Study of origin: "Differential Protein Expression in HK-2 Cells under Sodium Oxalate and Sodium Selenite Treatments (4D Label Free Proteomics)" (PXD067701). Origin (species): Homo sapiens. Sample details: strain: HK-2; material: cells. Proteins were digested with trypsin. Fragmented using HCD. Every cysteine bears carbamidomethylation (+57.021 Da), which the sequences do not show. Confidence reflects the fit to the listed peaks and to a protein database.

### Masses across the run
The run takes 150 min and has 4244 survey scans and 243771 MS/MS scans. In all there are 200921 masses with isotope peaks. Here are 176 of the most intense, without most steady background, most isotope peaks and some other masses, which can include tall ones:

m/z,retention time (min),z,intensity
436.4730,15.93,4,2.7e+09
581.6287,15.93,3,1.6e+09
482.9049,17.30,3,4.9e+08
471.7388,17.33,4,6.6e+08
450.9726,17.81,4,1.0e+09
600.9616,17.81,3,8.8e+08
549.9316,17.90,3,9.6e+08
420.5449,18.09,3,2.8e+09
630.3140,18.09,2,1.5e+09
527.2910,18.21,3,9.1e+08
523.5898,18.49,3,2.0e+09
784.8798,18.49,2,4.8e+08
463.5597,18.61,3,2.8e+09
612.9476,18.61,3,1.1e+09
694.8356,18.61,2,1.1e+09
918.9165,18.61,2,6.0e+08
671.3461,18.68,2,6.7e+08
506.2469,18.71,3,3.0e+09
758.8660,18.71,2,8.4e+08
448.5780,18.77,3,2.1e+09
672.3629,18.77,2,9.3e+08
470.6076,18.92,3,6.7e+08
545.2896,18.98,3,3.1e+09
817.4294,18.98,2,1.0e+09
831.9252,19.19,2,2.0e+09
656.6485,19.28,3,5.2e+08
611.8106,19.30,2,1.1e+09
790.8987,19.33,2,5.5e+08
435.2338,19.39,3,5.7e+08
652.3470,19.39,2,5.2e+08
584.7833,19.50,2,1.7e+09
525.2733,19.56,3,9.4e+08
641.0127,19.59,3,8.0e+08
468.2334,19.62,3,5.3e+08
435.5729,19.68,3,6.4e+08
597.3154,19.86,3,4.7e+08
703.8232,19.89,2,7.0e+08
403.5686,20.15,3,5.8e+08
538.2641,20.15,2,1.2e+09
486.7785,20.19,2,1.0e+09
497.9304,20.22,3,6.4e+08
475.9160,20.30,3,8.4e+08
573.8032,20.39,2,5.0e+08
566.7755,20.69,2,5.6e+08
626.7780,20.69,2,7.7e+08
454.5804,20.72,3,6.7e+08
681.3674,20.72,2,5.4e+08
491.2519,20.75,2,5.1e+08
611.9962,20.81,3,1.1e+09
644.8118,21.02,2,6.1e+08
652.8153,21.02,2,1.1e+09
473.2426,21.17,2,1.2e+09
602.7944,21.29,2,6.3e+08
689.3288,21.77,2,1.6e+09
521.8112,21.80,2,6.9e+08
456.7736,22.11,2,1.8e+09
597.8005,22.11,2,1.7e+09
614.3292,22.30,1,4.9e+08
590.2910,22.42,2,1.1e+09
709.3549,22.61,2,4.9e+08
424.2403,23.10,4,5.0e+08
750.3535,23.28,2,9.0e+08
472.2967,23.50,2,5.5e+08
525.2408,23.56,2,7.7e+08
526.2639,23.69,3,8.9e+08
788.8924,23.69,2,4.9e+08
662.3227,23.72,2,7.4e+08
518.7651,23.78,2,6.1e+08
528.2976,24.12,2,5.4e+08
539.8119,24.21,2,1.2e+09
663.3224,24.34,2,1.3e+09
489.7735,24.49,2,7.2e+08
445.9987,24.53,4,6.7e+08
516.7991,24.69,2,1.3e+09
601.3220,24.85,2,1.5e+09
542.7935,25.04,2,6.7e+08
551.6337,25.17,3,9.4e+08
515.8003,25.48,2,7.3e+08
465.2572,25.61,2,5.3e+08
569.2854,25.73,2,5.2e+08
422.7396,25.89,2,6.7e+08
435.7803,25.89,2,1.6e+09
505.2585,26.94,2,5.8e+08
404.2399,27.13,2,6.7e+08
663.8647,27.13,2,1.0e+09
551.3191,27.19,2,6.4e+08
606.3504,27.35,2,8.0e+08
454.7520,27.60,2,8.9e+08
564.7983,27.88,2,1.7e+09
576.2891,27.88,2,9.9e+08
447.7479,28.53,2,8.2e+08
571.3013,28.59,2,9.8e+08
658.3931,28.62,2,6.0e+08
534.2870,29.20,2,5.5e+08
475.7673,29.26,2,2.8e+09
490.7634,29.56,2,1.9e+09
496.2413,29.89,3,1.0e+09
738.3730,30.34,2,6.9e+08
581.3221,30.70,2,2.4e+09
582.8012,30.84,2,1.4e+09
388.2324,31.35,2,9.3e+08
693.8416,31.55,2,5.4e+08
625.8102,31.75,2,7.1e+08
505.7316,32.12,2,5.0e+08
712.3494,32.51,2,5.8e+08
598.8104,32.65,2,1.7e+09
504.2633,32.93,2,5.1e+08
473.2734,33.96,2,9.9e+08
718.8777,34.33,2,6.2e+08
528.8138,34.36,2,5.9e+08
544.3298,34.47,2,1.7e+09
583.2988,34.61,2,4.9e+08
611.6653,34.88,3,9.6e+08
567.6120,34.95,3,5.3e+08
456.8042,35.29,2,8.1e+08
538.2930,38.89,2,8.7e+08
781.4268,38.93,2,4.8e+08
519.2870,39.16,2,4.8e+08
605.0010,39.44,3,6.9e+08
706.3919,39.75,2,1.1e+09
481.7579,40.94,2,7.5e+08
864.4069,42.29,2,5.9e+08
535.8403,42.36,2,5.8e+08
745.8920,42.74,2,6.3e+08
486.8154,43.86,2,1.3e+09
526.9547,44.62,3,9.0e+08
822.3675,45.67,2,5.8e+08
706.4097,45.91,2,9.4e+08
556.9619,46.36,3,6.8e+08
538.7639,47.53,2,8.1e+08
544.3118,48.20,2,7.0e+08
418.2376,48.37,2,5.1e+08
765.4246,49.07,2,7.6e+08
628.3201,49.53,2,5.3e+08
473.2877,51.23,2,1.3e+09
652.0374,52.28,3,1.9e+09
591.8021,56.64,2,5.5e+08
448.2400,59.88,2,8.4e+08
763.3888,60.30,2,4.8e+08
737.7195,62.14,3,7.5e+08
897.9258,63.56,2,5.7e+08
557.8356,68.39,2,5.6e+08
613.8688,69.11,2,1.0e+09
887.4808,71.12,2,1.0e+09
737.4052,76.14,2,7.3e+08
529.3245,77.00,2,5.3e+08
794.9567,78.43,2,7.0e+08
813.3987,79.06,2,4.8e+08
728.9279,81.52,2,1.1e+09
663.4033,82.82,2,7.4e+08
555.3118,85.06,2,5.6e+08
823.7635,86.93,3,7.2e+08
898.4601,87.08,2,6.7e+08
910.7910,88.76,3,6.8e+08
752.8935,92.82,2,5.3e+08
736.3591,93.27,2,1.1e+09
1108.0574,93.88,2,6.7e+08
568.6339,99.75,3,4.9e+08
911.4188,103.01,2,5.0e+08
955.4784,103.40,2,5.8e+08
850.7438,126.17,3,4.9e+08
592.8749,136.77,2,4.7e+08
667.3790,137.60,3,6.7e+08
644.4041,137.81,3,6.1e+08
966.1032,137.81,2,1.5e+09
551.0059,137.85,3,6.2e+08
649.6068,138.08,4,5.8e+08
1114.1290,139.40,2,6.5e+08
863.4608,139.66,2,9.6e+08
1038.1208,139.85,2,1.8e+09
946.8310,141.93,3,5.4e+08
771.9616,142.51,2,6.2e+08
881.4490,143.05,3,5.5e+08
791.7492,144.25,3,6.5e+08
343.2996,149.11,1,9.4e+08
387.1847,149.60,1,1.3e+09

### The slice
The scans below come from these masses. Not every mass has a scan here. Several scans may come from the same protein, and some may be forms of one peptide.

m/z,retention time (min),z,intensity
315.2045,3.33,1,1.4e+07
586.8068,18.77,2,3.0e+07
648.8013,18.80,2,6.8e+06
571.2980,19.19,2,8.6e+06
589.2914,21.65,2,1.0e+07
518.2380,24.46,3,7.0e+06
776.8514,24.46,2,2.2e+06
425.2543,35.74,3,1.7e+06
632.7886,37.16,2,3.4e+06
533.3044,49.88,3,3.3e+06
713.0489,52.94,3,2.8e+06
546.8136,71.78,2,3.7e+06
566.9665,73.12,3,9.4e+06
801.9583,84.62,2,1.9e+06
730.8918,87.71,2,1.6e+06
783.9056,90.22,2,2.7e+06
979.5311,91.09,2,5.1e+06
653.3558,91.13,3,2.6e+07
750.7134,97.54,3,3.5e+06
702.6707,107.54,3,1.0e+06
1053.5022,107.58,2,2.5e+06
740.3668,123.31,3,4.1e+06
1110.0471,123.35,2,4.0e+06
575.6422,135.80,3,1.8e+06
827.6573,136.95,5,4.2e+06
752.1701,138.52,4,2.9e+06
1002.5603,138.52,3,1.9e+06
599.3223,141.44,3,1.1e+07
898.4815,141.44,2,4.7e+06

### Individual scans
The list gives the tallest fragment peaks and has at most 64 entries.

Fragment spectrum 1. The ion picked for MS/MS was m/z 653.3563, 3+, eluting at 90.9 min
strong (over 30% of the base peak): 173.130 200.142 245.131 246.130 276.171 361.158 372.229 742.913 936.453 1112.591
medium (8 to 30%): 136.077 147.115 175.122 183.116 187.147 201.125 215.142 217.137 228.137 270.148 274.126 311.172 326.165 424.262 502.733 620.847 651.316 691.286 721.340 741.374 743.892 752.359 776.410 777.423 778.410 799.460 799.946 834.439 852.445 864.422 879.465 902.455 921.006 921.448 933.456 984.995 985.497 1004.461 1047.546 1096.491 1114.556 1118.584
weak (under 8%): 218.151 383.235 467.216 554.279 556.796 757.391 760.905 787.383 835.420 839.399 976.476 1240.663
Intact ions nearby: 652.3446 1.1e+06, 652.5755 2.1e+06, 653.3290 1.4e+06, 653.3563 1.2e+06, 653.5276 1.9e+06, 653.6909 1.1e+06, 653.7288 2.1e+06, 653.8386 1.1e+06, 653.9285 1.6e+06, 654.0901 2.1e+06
Ion assignments: 147.12 (y1); 173.13 (a2); 183.12 (b2-H2O); 200.14 (y2-H2O); 201.13 (b2); 218.15 (y2); 361.16 (b3); 372.23 (y4); 556.80 (y10^2); 620.85 (y11^2); 741.37 (internal PLCELQ); 742.91 (y13^2); 799.46 (y14^2); 879.47 (y15^2); 902.46 (y8); 1112.59 (y10); 1240.66 (y11)
Peptide call: SLCIPFKPLCELQPGAK (99%)
Protein: Bifunctional glutamate/proline--tRNA ligase (EPRS1, P07814)

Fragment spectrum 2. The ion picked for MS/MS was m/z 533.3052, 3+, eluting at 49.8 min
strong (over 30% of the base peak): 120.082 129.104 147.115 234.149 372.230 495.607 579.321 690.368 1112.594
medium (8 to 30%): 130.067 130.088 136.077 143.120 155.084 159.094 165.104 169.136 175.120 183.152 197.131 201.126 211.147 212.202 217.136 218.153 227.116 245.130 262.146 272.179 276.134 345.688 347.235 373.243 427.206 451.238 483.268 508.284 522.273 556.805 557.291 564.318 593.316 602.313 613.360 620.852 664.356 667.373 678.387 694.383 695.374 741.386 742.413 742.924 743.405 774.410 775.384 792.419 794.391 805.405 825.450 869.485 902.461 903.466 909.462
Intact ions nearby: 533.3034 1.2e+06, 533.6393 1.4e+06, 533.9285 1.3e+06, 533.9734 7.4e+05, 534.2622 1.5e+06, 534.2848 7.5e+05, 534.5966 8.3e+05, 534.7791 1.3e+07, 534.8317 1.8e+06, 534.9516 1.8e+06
Relative to scan 1, this peptide measures about 360.15 Da lighter. Shared peaks include scan 1's y1, y2, y4, y8, y10, y10^2 and y11^2.
Ion assignments: 120.08 (F immonium); 129.10 (y1-H2O); 130.09 (y1-NH3); 147.12 (y1); 183.15 (a2); 201.13 (y2-NH3); 211.15 (b2); 218.15 (y2); 372.23 (y4); 495.61 (y13^3); 556.81 (y10^2); 620.85 (y11^2); 694.38 (y12^2); 742.41 (y7); 743.41 (internal PFKPLC); 902.46 (y8); 1112.59 (y10)
Peptide call: IPFKPLCELQPGAK (99%)
Protein: Bifunctional glutamate/proline--tRNA ligase (EPRS1, P07814)

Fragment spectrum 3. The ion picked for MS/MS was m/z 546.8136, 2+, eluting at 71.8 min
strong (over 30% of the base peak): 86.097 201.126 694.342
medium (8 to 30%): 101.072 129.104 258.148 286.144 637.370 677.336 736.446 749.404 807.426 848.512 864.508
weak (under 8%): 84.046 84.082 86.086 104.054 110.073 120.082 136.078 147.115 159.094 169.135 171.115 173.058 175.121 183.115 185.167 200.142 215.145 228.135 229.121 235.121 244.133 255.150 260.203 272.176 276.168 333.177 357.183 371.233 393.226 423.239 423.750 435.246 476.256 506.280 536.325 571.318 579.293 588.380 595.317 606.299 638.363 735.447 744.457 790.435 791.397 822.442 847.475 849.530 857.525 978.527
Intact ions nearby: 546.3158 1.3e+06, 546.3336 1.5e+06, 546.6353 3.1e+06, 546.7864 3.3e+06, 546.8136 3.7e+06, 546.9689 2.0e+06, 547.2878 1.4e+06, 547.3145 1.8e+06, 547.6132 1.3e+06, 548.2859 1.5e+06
Ion assignments: 84.05 (Q-NH3 immonium); 86.10 (L/I immonium); 101.07 (Q immonium); 120.08 (F immonium); 175.12 (y1); 200.14 (internal QV-CO); 201.13 (a2); 228.14 (internal QV); 229.12 (b2); 276.17 (y2); 357.18 (b3); 423.24 (y3); 423.75 (y7-H2O^2); 536.33 (y4); 637.37 (y5); 736.45 (y6); 847.48 (y7-NH3); 864.51 (y7)
Peptide call: DIQVTLFTR (99%)
Protein: Bifunctional glutamate/proline--tRNA ligase (EPRS1, P07814)

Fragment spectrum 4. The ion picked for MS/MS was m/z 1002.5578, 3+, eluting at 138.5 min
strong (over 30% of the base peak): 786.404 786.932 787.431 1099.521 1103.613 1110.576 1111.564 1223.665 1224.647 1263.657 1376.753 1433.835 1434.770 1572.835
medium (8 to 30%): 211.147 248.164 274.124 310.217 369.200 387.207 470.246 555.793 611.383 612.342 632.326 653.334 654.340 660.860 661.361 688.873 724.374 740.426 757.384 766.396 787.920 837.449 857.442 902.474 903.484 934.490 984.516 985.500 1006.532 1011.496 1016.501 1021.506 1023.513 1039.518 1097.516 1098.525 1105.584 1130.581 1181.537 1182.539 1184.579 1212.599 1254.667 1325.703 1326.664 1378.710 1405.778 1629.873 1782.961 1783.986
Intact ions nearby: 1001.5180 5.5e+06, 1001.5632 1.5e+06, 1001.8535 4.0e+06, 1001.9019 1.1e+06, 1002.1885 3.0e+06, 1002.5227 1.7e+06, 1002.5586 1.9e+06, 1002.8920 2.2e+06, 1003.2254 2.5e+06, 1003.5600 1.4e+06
Ion assignments: 248.16 (y2); 310.22 (internal IPV); 369.20 (b3-H2O); 387.21 (b3); 470.25 (internal PVIC); 555.79 (b10^2); 611.38 (y5); 632.33 (y10^2); 660.86 (b12^2); 661.36 (b12^2 M+1); 688.87 (y11^2); 740.43 (y6); 786.93 (y13^2); 787.43 (y13^2 M+1); 902.47 (b8); 903.48 (y7); 1021.51 (b9-H2O); 1039.52 (b9); 1103.61 (y9); 1110.58 (b10); 1223.67 (b11); 1263.66 (y10); 1376.75 (y11); 1572.84 (y13); 1629.87 (b15); 1782.96 (y15)
Peptide call: VTWLAETTHALPIPVICVTYEHLITK (99%)
Protein: Bifunctional glutamate/proline--tRNA ligase (EPRS1, P07814)

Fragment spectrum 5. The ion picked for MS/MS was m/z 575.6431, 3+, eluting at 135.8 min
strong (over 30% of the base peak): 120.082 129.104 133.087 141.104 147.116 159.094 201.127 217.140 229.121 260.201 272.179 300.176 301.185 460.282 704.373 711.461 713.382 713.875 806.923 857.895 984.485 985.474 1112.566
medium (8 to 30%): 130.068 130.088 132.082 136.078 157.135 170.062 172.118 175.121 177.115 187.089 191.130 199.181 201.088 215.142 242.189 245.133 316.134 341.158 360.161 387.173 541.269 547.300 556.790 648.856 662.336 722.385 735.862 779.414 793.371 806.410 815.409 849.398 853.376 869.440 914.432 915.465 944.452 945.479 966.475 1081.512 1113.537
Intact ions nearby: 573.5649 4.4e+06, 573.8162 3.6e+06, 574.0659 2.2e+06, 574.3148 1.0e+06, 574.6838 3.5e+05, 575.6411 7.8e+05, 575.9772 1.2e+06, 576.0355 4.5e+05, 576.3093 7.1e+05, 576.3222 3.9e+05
Ion assignments: 120.08 (F immonium); 129.10 (y1-H2O); 130.09 (y1-NH3); 147.12 (y1); 159.09 (W immonium); 242.19 (y2-H2O); 260.20 (y2); 272.18 (a2); 300.18 (b2); 387.17 (internal WEA); 460.28 (y4); 556.79 (y9^2); 648.86 (y11^2); 704.37 (y6-H2O); 713.38 (y12^2); 722.39 (y6); 806.41 (y13^2); 869.44 (y7); 966.48 (y8-H2O); 984.49 (y8); 1112.57 (y9)
Peptide call: IWEAIKDFFDAEIK (99%)
Protein: Bifunctional glutamate/proline--tRNA ligase (EPRS1, P07814)

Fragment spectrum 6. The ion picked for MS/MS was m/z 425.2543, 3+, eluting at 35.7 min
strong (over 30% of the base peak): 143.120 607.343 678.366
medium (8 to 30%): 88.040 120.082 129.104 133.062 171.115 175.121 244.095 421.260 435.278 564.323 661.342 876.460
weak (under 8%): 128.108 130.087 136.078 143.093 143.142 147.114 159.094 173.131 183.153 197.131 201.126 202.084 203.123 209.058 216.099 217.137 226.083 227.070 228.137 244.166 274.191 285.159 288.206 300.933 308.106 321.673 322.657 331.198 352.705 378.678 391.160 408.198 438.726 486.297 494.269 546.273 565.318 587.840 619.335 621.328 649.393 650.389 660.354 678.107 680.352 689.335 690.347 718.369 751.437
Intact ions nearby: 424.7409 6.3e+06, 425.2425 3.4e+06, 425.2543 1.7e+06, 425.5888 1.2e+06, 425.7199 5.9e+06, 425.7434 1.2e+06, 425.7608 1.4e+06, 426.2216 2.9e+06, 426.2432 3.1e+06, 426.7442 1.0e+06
Ion assignments: 129.10 (a2); 130.09 (y1-NH3); 136.08 (Y immonium); 147.11 (y1); 159.09 (W immonium); 244.17 (y2); 331.20 (y3); 438.73 (y7^2); 494.27 (y4); 564.32 (b10^2); 587.84 (y10^2); 680.35 (y5); 876.46 (y7)
Peptide call: VGLKPVWYSPK (90%)
Protein: Bifunctional glutamate/proline--tRNA ligase (EPRS1, P07814)

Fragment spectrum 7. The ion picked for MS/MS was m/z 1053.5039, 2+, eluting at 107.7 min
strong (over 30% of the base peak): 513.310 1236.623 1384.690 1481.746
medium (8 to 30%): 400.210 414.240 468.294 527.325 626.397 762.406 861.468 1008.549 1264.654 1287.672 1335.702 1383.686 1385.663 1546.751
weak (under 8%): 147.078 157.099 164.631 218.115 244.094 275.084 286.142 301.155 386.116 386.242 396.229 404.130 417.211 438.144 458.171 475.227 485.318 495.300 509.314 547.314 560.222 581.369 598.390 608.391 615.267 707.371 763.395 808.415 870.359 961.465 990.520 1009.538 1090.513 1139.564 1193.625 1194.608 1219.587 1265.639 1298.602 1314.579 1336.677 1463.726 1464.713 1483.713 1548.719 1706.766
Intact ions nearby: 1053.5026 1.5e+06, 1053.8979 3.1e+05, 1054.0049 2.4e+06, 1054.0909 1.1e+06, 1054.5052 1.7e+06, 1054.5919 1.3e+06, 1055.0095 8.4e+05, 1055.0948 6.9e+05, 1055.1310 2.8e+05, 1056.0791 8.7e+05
Ion assignments: 157.10 (b2); 286.14 (b3); 438.14 (internal NCY); 547.31 (y5); 560.22 (b5); 762.41 (y7); 861.47 (y8); 870.36 (b7); 990.52 (y9-H2O); 1008.55 (y9); 1139.56 (y10); 1219.59 (y11-NH3); 1236.62 (y11); 1383.69 (y12); 1384.69 (y12 M+1); 1546.75 (y13); 1706.77 (y14)
Peptide call: GVENCYFPMFVSQSALEK (99%)
Protein: Bifunctional glutamate/proline--tRNA ligase (EPRS1, P07814)

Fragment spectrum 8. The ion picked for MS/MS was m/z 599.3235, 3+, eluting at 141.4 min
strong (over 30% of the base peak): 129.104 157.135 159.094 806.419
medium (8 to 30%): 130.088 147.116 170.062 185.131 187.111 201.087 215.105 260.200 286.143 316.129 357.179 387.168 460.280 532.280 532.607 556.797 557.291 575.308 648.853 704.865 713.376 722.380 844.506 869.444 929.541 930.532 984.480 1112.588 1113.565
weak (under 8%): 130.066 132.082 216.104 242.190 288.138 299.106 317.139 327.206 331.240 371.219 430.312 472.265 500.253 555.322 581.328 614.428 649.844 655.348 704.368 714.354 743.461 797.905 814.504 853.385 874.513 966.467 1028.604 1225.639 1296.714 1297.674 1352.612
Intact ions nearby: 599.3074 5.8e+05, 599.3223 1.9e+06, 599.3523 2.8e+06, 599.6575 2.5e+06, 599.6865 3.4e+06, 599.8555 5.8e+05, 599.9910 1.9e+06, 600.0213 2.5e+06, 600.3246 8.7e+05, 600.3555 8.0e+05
Against scan 5, the neutral mass is about 71.04 Da heavier. Shared peaks include that scan's y6, y7, y8, y9, y9^2, y11^2, y12^2 and y13^2. Moved by the same mass: scan 5's b2 to 371.22 (b3 here).
Ion assignments: 129.10 (y1-H2O); 130.09 (y1-NH3); 147.12 (y1); 157.14 (a2); 159.09 (W immonium); 185.13 (b2); 201.09 (internal EA); 242.19 (y2-H2O); 260.20 (y2); 371.22 (b3); 387.17 (internal WEA); 460.28 (y4); 500.25 (b4); 556.80 (y9^2); 557.29 (y5-H2O); 575.31 (y5); 648.85 (y11^2); 704.37 (y6-H2O); 704.87 (y12-NH3^2); 713.38 (y12^2); 722.38 (y6); 797.91 (y13-NH3^2); 806.42 (y13^2); 869.44 (y7); 966.47 (y8-H2O); 984.48 (y8); 1112.59 (y9); 1225.64 (y10); 1296.71 (y11)
Peptide call: AIWEAIKDFFDAEIK (99%)
Protein: Bifunctional glutamate/proline--tRNA ligase (EPRS1, P07814)

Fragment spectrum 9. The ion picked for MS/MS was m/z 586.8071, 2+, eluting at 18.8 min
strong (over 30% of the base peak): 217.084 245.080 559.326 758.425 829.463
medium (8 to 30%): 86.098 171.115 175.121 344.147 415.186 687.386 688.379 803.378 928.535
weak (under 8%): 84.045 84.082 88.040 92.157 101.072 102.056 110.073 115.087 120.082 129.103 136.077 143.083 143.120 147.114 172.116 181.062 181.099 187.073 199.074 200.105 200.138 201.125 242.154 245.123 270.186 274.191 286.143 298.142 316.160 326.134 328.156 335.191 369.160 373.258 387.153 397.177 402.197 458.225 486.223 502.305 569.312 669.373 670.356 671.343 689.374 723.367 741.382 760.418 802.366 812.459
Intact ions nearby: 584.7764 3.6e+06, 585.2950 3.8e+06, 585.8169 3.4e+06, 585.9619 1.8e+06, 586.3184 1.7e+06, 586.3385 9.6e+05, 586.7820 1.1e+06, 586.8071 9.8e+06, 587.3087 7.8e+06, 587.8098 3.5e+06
Ion assignments: 84.05 (E-H2O immonium); 88.04 (a1); 101.07 (Q immonium); 102.06 (E immonium); 115.09 (internal AA-CO); 143.08 (internal AA); 143.12 (internal VA-CO); 171.12 (internal VA); 172.12 (internal VA M+1); 175.12 (y1); 187.07 (internal GE); 200.11 (internal AQ); 217.08 (a2); 242.15 (internal VAA); 245.08 (b2); 274.19 (y2); 286.14 (internal GEV); 335.19 (y6-H2O^2); 344.15 (b3); 373.26 (y3); 397.18 (b4-H2O); 415.19 (b4); 486.22 (b5); 502.31 (y4); 559.33 (y5); 669.37 (y6-H2O); 670.36 (y6-NH3); 687.39 (y6); 758.43 (y7); 829.46 (y8); 928.54 (y9)
Peptide call: DEVAAQGEVVR (99%)
Protein: Bifunctional glutamate/proline--tRNA ligase (EPRS1, P07814)

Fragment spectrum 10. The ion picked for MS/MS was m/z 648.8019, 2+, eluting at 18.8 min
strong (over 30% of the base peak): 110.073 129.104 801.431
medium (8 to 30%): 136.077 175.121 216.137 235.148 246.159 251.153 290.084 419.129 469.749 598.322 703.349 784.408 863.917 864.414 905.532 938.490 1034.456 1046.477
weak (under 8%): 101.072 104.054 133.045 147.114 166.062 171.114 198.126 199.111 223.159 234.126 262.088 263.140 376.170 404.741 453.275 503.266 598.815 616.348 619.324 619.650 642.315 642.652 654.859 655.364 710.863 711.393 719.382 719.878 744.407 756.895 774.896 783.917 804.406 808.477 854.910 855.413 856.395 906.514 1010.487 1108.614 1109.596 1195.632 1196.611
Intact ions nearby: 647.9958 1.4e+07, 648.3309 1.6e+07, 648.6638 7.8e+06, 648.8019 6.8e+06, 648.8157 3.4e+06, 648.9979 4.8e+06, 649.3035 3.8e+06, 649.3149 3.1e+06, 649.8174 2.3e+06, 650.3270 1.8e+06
Ion assignments: 101.07 (Q immonium); 104.05 (M immonium); 129.10 (y1-H2O); 136.08 (Y immonium); 147.11 (y1); 235.15 (a2); 263.14 (b2); 703.35 (y6); 804.41 (y7); 1034.46 (y9)
Peptide call: YVDDTPAEQMK (65%)
Protein: Bifunctional glutamate/proline--tRNA ligase (EPRS1, P07814), if the peptide is right

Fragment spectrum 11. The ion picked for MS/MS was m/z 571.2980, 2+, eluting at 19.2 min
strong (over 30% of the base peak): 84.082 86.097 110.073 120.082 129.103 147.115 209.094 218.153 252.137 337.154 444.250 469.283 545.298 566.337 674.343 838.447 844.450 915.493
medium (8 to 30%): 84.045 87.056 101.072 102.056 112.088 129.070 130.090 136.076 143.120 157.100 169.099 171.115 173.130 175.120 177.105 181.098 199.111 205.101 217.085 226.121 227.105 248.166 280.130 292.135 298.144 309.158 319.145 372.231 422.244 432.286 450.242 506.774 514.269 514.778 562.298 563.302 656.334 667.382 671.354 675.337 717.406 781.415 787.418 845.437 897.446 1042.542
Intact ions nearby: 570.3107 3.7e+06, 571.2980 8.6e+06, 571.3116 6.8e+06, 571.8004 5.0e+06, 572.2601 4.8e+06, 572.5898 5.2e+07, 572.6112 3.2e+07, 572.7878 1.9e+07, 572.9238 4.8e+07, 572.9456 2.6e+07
Ion assignments: 84.05 (E-H2O immonium); 84.08 (K-NH3 immonium); 86.10 (L/I immonium); 102.06 (a1); 129.10 (y1-H2O); 130.09 (y1-NH3); 143.12 (internal GL-CO); 147.12 (y1); 169.10 (internal PA); 171.12 (internal GL); 199.11 (a2); 209.09 (b2-H2O); 218.15 (y2); 226.12 (internal PAG); 227.11 (b2); 280.13 (b3-H2O); 298.14 (b3); 337.15 (b4-H2O); 444.25 (y4); 450.24 (b5-H2O); 506.77 (y10^2); 545.30 (y5); 656.33 (y6-H2O); 674.34 (y6); 844.45 (y8); 915.49 (y9)
Peptide call: EPAGLETPEAK (99%)
Protein: Bifunctional glutamate/proline--tRNA ligase (EPRS1, P07814)

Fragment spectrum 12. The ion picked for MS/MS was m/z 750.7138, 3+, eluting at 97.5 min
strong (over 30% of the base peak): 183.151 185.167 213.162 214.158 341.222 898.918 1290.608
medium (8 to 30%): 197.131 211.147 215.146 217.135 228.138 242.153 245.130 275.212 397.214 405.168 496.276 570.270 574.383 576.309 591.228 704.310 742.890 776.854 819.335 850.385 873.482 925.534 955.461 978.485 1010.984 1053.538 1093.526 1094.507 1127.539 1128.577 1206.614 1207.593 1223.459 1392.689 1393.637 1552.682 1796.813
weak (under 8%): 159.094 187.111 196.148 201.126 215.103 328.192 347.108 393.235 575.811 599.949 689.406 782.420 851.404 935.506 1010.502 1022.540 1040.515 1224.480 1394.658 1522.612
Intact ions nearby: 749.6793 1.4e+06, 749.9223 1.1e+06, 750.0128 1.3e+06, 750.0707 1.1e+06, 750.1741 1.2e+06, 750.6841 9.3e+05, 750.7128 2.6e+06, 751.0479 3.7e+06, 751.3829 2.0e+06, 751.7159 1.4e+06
Ion assignments: 159.09 (W immonium); 185.17 (a2); 213.16 (b2); 275.21 (y2); 341.22 (b3); 347.11 (internal CGE); 574.38 (y4); 591.23 (internal PFCGE); 689.41 (y5); 776.85 (y12^2); 850.39 (y13^2); 898.92 (y14^2); 955.46 (y15^2); 978.49 (y7); 1010.98 (y16-NH3^2); 1093.53 (y8); 1206.61 (y9); 1552.68 (y12); 1796.81 (y14)
Peptide call: IVQIPFCGEIDCEDWIKK (99%)
Protein: Bifunctional glutamate/proline--tRNA ligase (EPRS1, P07814)

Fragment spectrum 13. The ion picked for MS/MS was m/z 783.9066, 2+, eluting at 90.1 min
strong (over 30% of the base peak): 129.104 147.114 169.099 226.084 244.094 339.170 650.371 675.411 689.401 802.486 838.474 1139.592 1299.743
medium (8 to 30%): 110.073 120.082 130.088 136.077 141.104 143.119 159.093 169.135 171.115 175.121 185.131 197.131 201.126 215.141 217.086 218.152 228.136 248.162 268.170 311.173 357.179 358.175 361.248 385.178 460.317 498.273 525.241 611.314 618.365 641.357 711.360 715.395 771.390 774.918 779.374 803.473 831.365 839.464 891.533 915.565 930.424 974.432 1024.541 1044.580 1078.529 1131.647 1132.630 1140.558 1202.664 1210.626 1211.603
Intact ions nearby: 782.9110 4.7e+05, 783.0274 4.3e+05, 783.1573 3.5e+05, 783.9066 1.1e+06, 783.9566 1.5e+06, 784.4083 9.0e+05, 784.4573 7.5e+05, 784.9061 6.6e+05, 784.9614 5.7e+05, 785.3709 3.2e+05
Ion assignments: 129.10 (y1-H2O); 130.09 (y1-NH3); 136.08 (Y immonium); 147.11 (y1); 159.09 (W immonium); 226.08 (b2-H2O); 244.09 (b2); 248.16 (y2); 339.17 (b3-H2O); 357.18 (b3); 361.25 (y3); 460.32 (y4); 525.24 (b5-H2O); 675.41 (y6); 838.47 (y7); 1024.54 (y8); 1139.59 (y9); 1210.63 (y10)
Peptide call: ENLADWYSQVITK (99%)
Protein: Bifunctional glutamate/proline--tRNA ligase (EPRS1, P07814)

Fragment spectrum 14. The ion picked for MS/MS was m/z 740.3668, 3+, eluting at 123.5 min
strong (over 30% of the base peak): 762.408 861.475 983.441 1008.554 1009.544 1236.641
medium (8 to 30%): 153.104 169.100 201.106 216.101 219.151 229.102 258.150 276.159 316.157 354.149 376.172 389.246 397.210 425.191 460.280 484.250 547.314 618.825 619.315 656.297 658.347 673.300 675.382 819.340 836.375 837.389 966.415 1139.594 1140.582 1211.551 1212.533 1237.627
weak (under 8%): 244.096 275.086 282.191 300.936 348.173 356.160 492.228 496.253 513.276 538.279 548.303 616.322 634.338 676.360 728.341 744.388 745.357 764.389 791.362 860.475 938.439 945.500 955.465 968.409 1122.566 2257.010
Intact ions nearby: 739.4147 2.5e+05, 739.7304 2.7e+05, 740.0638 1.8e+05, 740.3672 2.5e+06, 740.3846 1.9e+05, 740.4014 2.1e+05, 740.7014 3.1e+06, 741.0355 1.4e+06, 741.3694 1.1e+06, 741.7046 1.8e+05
Compared with scan 7, the neutral mass is about 113.09 Da heavier. The peaks in common include that scan's y5, y7, y8, y9 and y11. Shifted by that mass: that scan's b5 to 673.30 (b6 here), b7 to 983.44 (b8 here).
Ion assignments: 153.10 (b2-H2O); 201.11 (internal PM-CO); 216.10 (internal SQ); 229.10 (internal PM); 244.10 (internal EN); 258.15 (y2-H2O); 275.09 (internal NC); 276.16 (y2); 376.17 (internal FPM); 389.25 (y3); 460.28 (y4); 496.25 (b5-NH3); 513.28 (b5); 547.31 (y5); 618.83 (y11^2); 658.35 (y6-NH3); 673.30 (b6); 675.38 (y6); 744.39 (y7-H2O); 762.41 (y7); 819.34 (b7-NH3); 836.38 (b7); 861.48 (y8); 966.42 (b8-NH3); 983.44 (b8); 1008.55 (y9); 1122.57 (y10-NH3); 1139.59 (y10); 1211.55 (b10); 1236.64 (y11)
Peptide call: LGVENCYFPMFVSQSALEK (99%)
Protein: Bifunctional glutamate/proline--tRNA ligase (EPRS1, P07814)

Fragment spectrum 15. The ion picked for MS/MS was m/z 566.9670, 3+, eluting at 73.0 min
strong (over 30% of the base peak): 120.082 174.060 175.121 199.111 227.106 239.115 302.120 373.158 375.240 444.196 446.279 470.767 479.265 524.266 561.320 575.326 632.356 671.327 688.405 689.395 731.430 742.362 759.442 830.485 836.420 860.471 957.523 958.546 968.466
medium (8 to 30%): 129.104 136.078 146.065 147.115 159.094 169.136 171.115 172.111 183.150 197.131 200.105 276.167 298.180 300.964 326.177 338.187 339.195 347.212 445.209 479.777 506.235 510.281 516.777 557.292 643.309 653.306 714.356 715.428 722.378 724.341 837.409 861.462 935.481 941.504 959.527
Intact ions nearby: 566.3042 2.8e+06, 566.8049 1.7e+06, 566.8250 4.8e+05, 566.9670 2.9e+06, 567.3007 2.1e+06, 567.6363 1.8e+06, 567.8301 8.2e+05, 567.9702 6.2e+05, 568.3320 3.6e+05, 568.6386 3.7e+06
Ion assignments: 120.08 (F immonium); 159.09 (W immonium); 175.12 (y1); 239.12 (b2); 276.17 (y2); 338.19 (b3); 375.24 (y3); 479.27 (y8^2); 506.24 (b5-H2O); 561.32 (y4); 632.36 (y5); 653.31 (b6-H2O); 671.33 (b6); 722.38 (y13-NH3^2); 724.34 (b7-H2O); 731.43 (y6); 742.36 (b7); 860.47 (y7); 957.52 (y8); 968.47 (b9)
Peptide call: THVADFAPEVAWVTR (99%)
Protein: Bifunctional glutamate/proline--tRNA ligase (EPRS1, P07814)

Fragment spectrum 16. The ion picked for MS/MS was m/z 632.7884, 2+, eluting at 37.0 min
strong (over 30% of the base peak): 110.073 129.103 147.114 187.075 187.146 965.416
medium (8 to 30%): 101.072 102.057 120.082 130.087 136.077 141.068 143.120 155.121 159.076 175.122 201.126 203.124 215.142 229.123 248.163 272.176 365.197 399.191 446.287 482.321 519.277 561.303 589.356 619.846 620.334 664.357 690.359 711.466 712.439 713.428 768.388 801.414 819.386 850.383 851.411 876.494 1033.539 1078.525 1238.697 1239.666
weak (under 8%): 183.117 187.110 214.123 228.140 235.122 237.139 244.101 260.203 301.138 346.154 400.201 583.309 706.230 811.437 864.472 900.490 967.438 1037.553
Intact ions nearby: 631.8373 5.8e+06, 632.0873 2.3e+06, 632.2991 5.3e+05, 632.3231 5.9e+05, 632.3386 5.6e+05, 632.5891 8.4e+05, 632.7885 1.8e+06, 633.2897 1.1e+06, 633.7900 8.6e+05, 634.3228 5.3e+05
Ion assignments: 102.06 (E immonium); 129.10 (y1-H2O); 130.09 (y1-NH3); 147.11 (y1); 159.08 (a2); 187.08 (b2); 260.20 (y2); 446.29 (y3); 561.30 (y4); 690.36 (y5); 850.38 (y6); 965.42 (y7)
Peptide call: GEIDCEDWIK (99%)
Protein: Bifunctional glutamate/proline--tRNA ligase (EPRS1, P07814)

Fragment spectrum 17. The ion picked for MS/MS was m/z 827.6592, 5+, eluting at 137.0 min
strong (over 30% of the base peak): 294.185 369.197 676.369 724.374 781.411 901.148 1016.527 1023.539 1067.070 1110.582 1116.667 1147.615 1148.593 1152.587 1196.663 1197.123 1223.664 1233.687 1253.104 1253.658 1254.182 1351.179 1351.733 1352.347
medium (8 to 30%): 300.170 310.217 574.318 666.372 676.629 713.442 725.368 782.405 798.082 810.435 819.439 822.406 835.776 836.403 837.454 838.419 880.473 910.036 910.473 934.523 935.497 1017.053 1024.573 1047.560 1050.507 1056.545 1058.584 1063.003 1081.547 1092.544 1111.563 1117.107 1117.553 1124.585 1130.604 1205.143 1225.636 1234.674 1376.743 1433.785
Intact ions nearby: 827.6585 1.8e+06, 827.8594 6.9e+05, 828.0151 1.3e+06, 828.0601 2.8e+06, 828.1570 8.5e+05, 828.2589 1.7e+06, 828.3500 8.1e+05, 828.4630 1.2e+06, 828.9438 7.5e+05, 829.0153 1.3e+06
Ion assignments: 294.19 (y2); 369.20 (b3-H2O); 798.08 (y20^3); 835.78 (y21^3); 901.15 (y23^3); 1016.53 (y17^2); 1067.07 (y18^2); 1092.54 (b10-H2O); 1124.59 (b20-H2O^2); 1147.62 (y10); 1223.66 (b11); 1376.74 (y12); 1433.79 (b13)
Peptide call: VTWLAETTHALPIPVICVTYEHLITKPVLGKDEDFK (90%)
Protein: Bifunctional glutamate/proline--tRNA ligase (EPRS1, P07814)

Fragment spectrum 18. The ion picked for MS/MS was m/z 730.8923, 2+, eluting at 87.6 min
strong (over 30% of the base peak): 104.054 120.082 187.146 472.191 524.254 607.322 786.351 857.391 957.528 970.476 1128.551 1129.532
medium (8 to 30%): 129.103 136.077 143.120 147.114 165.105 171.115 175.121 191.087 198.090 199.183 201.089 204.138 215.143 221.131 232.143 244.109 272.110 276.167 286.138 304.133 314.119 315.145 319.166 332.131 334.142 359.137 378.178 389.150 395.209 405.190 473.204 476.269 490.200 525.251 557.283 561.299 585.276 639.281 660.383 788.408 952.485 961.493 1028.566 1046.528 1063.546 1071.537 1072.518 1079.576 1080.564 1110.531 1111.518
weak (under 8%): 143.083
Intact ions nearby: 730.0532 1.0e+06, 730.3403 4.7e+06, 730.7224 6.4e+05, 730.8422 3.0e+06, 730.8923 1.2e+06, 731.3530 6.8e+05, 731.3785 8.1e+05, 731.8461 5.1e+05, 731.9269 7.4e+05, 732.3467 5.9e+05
Against scan 15, this peptide measures about 238.11 Da lighter. The peaks in common include that scan's y1, y2 and y8.
Ion assignments: 120.08 (F immonium); 143.12 (a2); 171.12 (b2); 175.12 (y1); 276.17 (y2); 957.53 (y8); 1028.57 (y9)
Peptide call: VADFAPEVAWVTR (80%)
Protein: Bifunctional glutamate/proline--tRNA ligase (EPRS1, P07814), if the peptide is right

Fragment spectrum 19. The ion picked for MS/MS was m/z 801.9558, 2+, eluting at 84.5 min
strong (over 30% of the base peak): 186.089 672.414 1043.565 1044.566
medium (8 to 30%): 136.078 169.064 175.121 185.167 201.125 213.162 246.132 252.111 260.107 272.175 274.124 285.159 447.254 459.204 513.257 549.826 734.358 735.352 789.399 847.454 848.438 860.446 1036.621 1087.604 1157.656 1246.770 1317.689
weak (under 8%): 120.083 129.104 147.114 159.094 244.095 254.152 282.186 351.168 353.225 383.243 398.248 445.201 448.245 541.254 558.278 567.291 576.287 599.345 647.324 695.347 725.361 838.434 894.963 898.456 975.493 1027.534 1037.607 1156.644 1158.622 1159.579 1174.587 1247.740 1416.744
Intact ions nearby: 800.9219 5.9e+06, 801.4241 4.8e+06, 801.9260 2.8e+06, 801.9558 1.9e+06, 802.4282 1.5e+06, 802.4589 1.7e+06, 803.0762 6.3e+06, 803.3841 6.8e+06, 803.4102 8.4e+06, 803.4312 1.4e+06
Ion assignments: 129.10 (y1-H2O); 147.11 (y1); 383.24 (y3); 567.29 (b6); 672.41 (y13^2); 695.35 (b8); 1036.62 (y10); 1246.77 (y12)
Peptide call: SGDPPLGALLAVEHVK (80%)
Protein: Bifunctional glutamate/proline--tRNA ligase (EPRS1, P07814), if the peptide is right

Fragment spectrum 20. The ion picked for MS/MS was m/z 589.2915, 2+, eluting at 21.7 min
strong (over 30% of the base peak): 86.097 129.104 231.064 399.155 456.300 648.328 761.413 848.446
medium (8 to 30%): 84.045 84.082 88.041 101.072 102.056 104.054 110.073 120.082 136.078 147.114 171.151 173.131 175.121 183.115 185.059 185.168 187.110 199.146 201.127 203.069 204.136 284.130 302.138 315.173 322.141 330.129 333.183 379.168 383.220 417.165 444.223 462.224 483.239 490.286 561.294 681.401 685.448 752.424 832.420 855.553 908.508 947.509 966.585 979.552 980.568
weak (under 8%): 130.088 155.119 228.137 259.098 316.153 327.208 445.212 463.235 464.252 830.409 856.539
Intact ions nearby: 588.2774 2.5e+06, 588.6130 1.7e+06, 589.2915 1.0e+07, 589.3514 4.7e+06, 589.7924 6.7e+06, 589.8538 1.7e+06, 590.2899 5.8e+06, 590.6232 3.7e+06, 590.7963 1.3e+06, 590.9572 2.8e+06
Ion assignments: 84.05 (E-H2O immonium); 84.08 (K-NH3 immonium); 86.10 (L/I immonium); 88.04 (a1); 102.06 (E immonium); 129.10 (y1-H2O); 130.09 (y1-NH3); 147.11 (y1); 173.13 (internal SI-CO); 183.12 (internal SI-H2O); 187.11 (y2-NH3); 201.13 (internal SI); 203.07 (a2); 204.14 (y2); 231.06 (b2); 259.10 (internal EE); 302.14 (a3); 315.17 (y3-H2O); 316.15 (y3-NH3); 330.13 (b3); 333.18 (y3); 399.16 (b4-H2O); 417.17 (b4); 462.22 (y4); 561.29 (y5); 648.33 (y6); 761.41 (y7); 848.45 (y8); 947.51 (y9)
Peptide call: DDVSISVEEGK (99%)
Protein: Bifunctional glutamate/proline--tRNA ligase (EPRS1, P07814)

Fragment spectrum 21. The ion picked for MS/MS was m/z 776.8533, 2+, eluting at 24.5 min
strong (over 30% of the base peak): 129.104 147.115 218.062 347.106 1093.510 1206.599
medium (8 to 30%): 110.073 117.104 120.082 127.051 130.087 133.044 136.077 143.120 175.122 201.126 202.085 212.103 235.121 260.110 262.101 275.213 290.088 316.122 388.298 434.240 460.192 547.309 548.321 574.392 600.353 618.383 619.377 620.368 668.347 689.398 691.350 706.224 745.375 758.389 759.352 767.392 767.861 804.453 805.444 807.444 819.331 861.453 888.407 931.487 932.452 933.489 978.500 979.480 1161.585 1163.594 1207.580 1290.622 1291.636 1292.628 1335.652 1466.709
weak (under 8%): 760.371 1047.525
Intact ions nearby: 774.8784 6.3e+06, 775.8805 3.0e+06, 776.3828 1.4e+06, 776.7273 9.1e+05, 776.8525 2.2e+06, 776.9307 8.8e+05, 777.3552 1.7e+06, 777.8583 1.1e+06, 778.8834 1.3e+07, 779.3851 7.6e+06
Relative to scan 12, this peptide measures about 697.43 Da lighter. The peaks in common include that scan's y2, y8 and y9.
Ion assignments: 129.10 (y1-H2O); 130.09 (y1-NH3); 133.04 (a1); 147.12 (y1); 218.06 (b2); 275.21 (y2); 347.11 (b3); 388.30 (y3); 460.19 (b4); 1093.51 (y8); 1206.60 (y9); 1335.65 (y10)
Peptide call: CGEIDCEDWIKK (99%)
Protein: Bifunctional glutamate/proline--tRNA ligase (EPRS1, P07814)

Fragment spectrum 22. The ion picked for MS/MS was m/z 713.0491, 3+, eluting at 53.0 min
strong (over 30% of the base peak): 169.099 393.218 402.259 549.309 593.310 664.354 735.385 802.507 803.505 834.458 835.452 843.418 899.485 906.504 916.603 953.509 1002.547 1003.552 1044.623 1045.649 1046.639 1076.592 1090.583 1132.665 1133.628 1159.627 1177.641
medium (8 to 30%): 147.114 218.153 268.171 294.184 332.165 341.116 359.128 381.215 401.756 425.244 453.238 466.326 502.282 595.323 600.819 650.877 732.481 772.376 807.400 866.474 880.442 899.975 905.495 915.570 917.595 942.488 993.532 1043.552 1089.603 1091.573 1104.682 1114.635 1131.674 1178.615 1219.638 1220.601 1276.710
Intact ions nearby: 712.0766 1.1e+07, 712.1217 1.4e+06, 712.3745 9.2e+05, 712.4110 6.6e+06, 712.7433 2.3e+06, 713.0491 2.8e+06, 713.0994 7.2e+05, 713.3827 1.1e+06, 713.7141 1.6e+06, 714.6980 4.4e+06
Ion assignments: 147.11 (y1); 218.15 (y2); 381.22 (y3); 393.22 (b4-H2O); 549.31 (y5); 807.40 (y14^2); 843.42 (y7); 899.49 (y16^2); 942.49 (y8); 1076.59 (b10-H2O); 1177.64 (b11-H2O); 1178.62 (b11-NH3); 1276.71 (b12-H2O)
Peptide call: EPIAIRPTSETVMYPAYAK (90%)
Protein: Bifunctional glutamate/proline--tRNA ligase (EPRS1, P07814)

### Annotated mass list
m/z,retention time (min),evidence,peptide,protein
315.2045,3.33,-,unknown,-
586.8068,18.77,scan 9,DEVAAQGEVVR,EPRS1
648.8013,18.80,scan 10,YVDDTPAEQMK (uncertain),"EPRS1, if the peptide is right"
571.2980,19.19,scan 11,EPAGLETPEAK,EPRS1
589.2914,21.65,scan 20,DDVSISVEEGK,EPRS1
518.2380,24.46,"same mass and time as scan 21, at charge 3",CGEIDCEDWIKK,EPRS1
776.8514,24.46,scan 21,CGEIDCEDWIKK,EPRS1
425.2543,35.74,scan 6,VGLKPVWYSPK,EPRS1
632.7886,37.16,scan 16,GEIDCEDWIK,EPRS1
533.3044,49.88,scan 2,IPFKPLCELQPGAK,EPRS1
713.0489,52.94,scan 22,EPIAIRPTSETVMYPAYAK,EPRS1
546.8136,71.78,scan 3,DIQVTLFTR,EPRS1
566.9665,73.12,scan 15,THVADFAPEVAWVTR,EPRS1
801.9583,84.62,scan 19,SGDPPLGALLAVEHVK (uncertain),"EPRS1, if the peptide is right"
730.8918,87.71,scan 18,VADFAPEVAWVTR (uncertain),"EPRS1, if the peptide is right"
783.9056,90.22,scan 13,ENLADWYSQVITK,EPRS1
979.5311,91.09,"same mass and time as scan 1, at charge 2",SLCIPFKPLCELQPGAK,EPRS1
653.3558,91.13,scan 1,SLCIPFKPLCELQPGAK,EPRS1
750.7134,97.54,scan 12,IVQIPFCGEIDCEDWIKK,EPRS1
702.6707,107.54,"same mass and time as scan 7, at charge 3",GVENCYFPMFVSQSALEK,EPRS1
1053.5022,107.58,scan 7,GVENCYFPMFVSQSALEK,EPRS1
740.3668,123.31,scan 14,LGVENCYFPMFVSQSALEK,EPRS1
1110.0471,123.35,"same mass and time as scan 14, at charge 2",LGVENCYFPMFVSQSALEK,EPRS1
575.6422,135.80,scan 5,IWEAIKDFFDAEIK,EPRS1
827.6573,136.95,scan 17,VTWLAETTHALPIPVICVTYEHLITKPVLGKDEDFK,EPRS1
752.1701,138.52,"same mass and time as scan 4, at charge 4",VTWLAETTHALPIPVICVTYEHLITK,EPRS1
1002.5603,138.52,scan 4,VTWLAETTHALPIPVICVTYEHLITK,EPRS1
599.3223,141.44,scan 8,AIWEAIKDFFDAEIK,EPRS1
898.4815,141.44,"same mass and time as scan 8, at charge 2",AIWEAIKDFFDAEIK,EPRS1

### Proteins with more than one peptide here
- Scans 1, 2, 3, 4, 5, 6, 7, 8, 9, 11, 12, 13, 14, 15, 16, 17, 20, 21 and 22: 19 peptides of Bifunctional glutamate/proline--tRNA ligase (EPRS1, P07814). These scans cover residues 26-36, 539-549, 607-642, 828-838, 892-902, 1022-1034, 1055-1069, 1071-1089, 1092-1106, 1114-1132, 1407-1415, 1442-1459 and 1478-1494 of its 1512 residues. Scans 10, 18 and 19 may belong here too.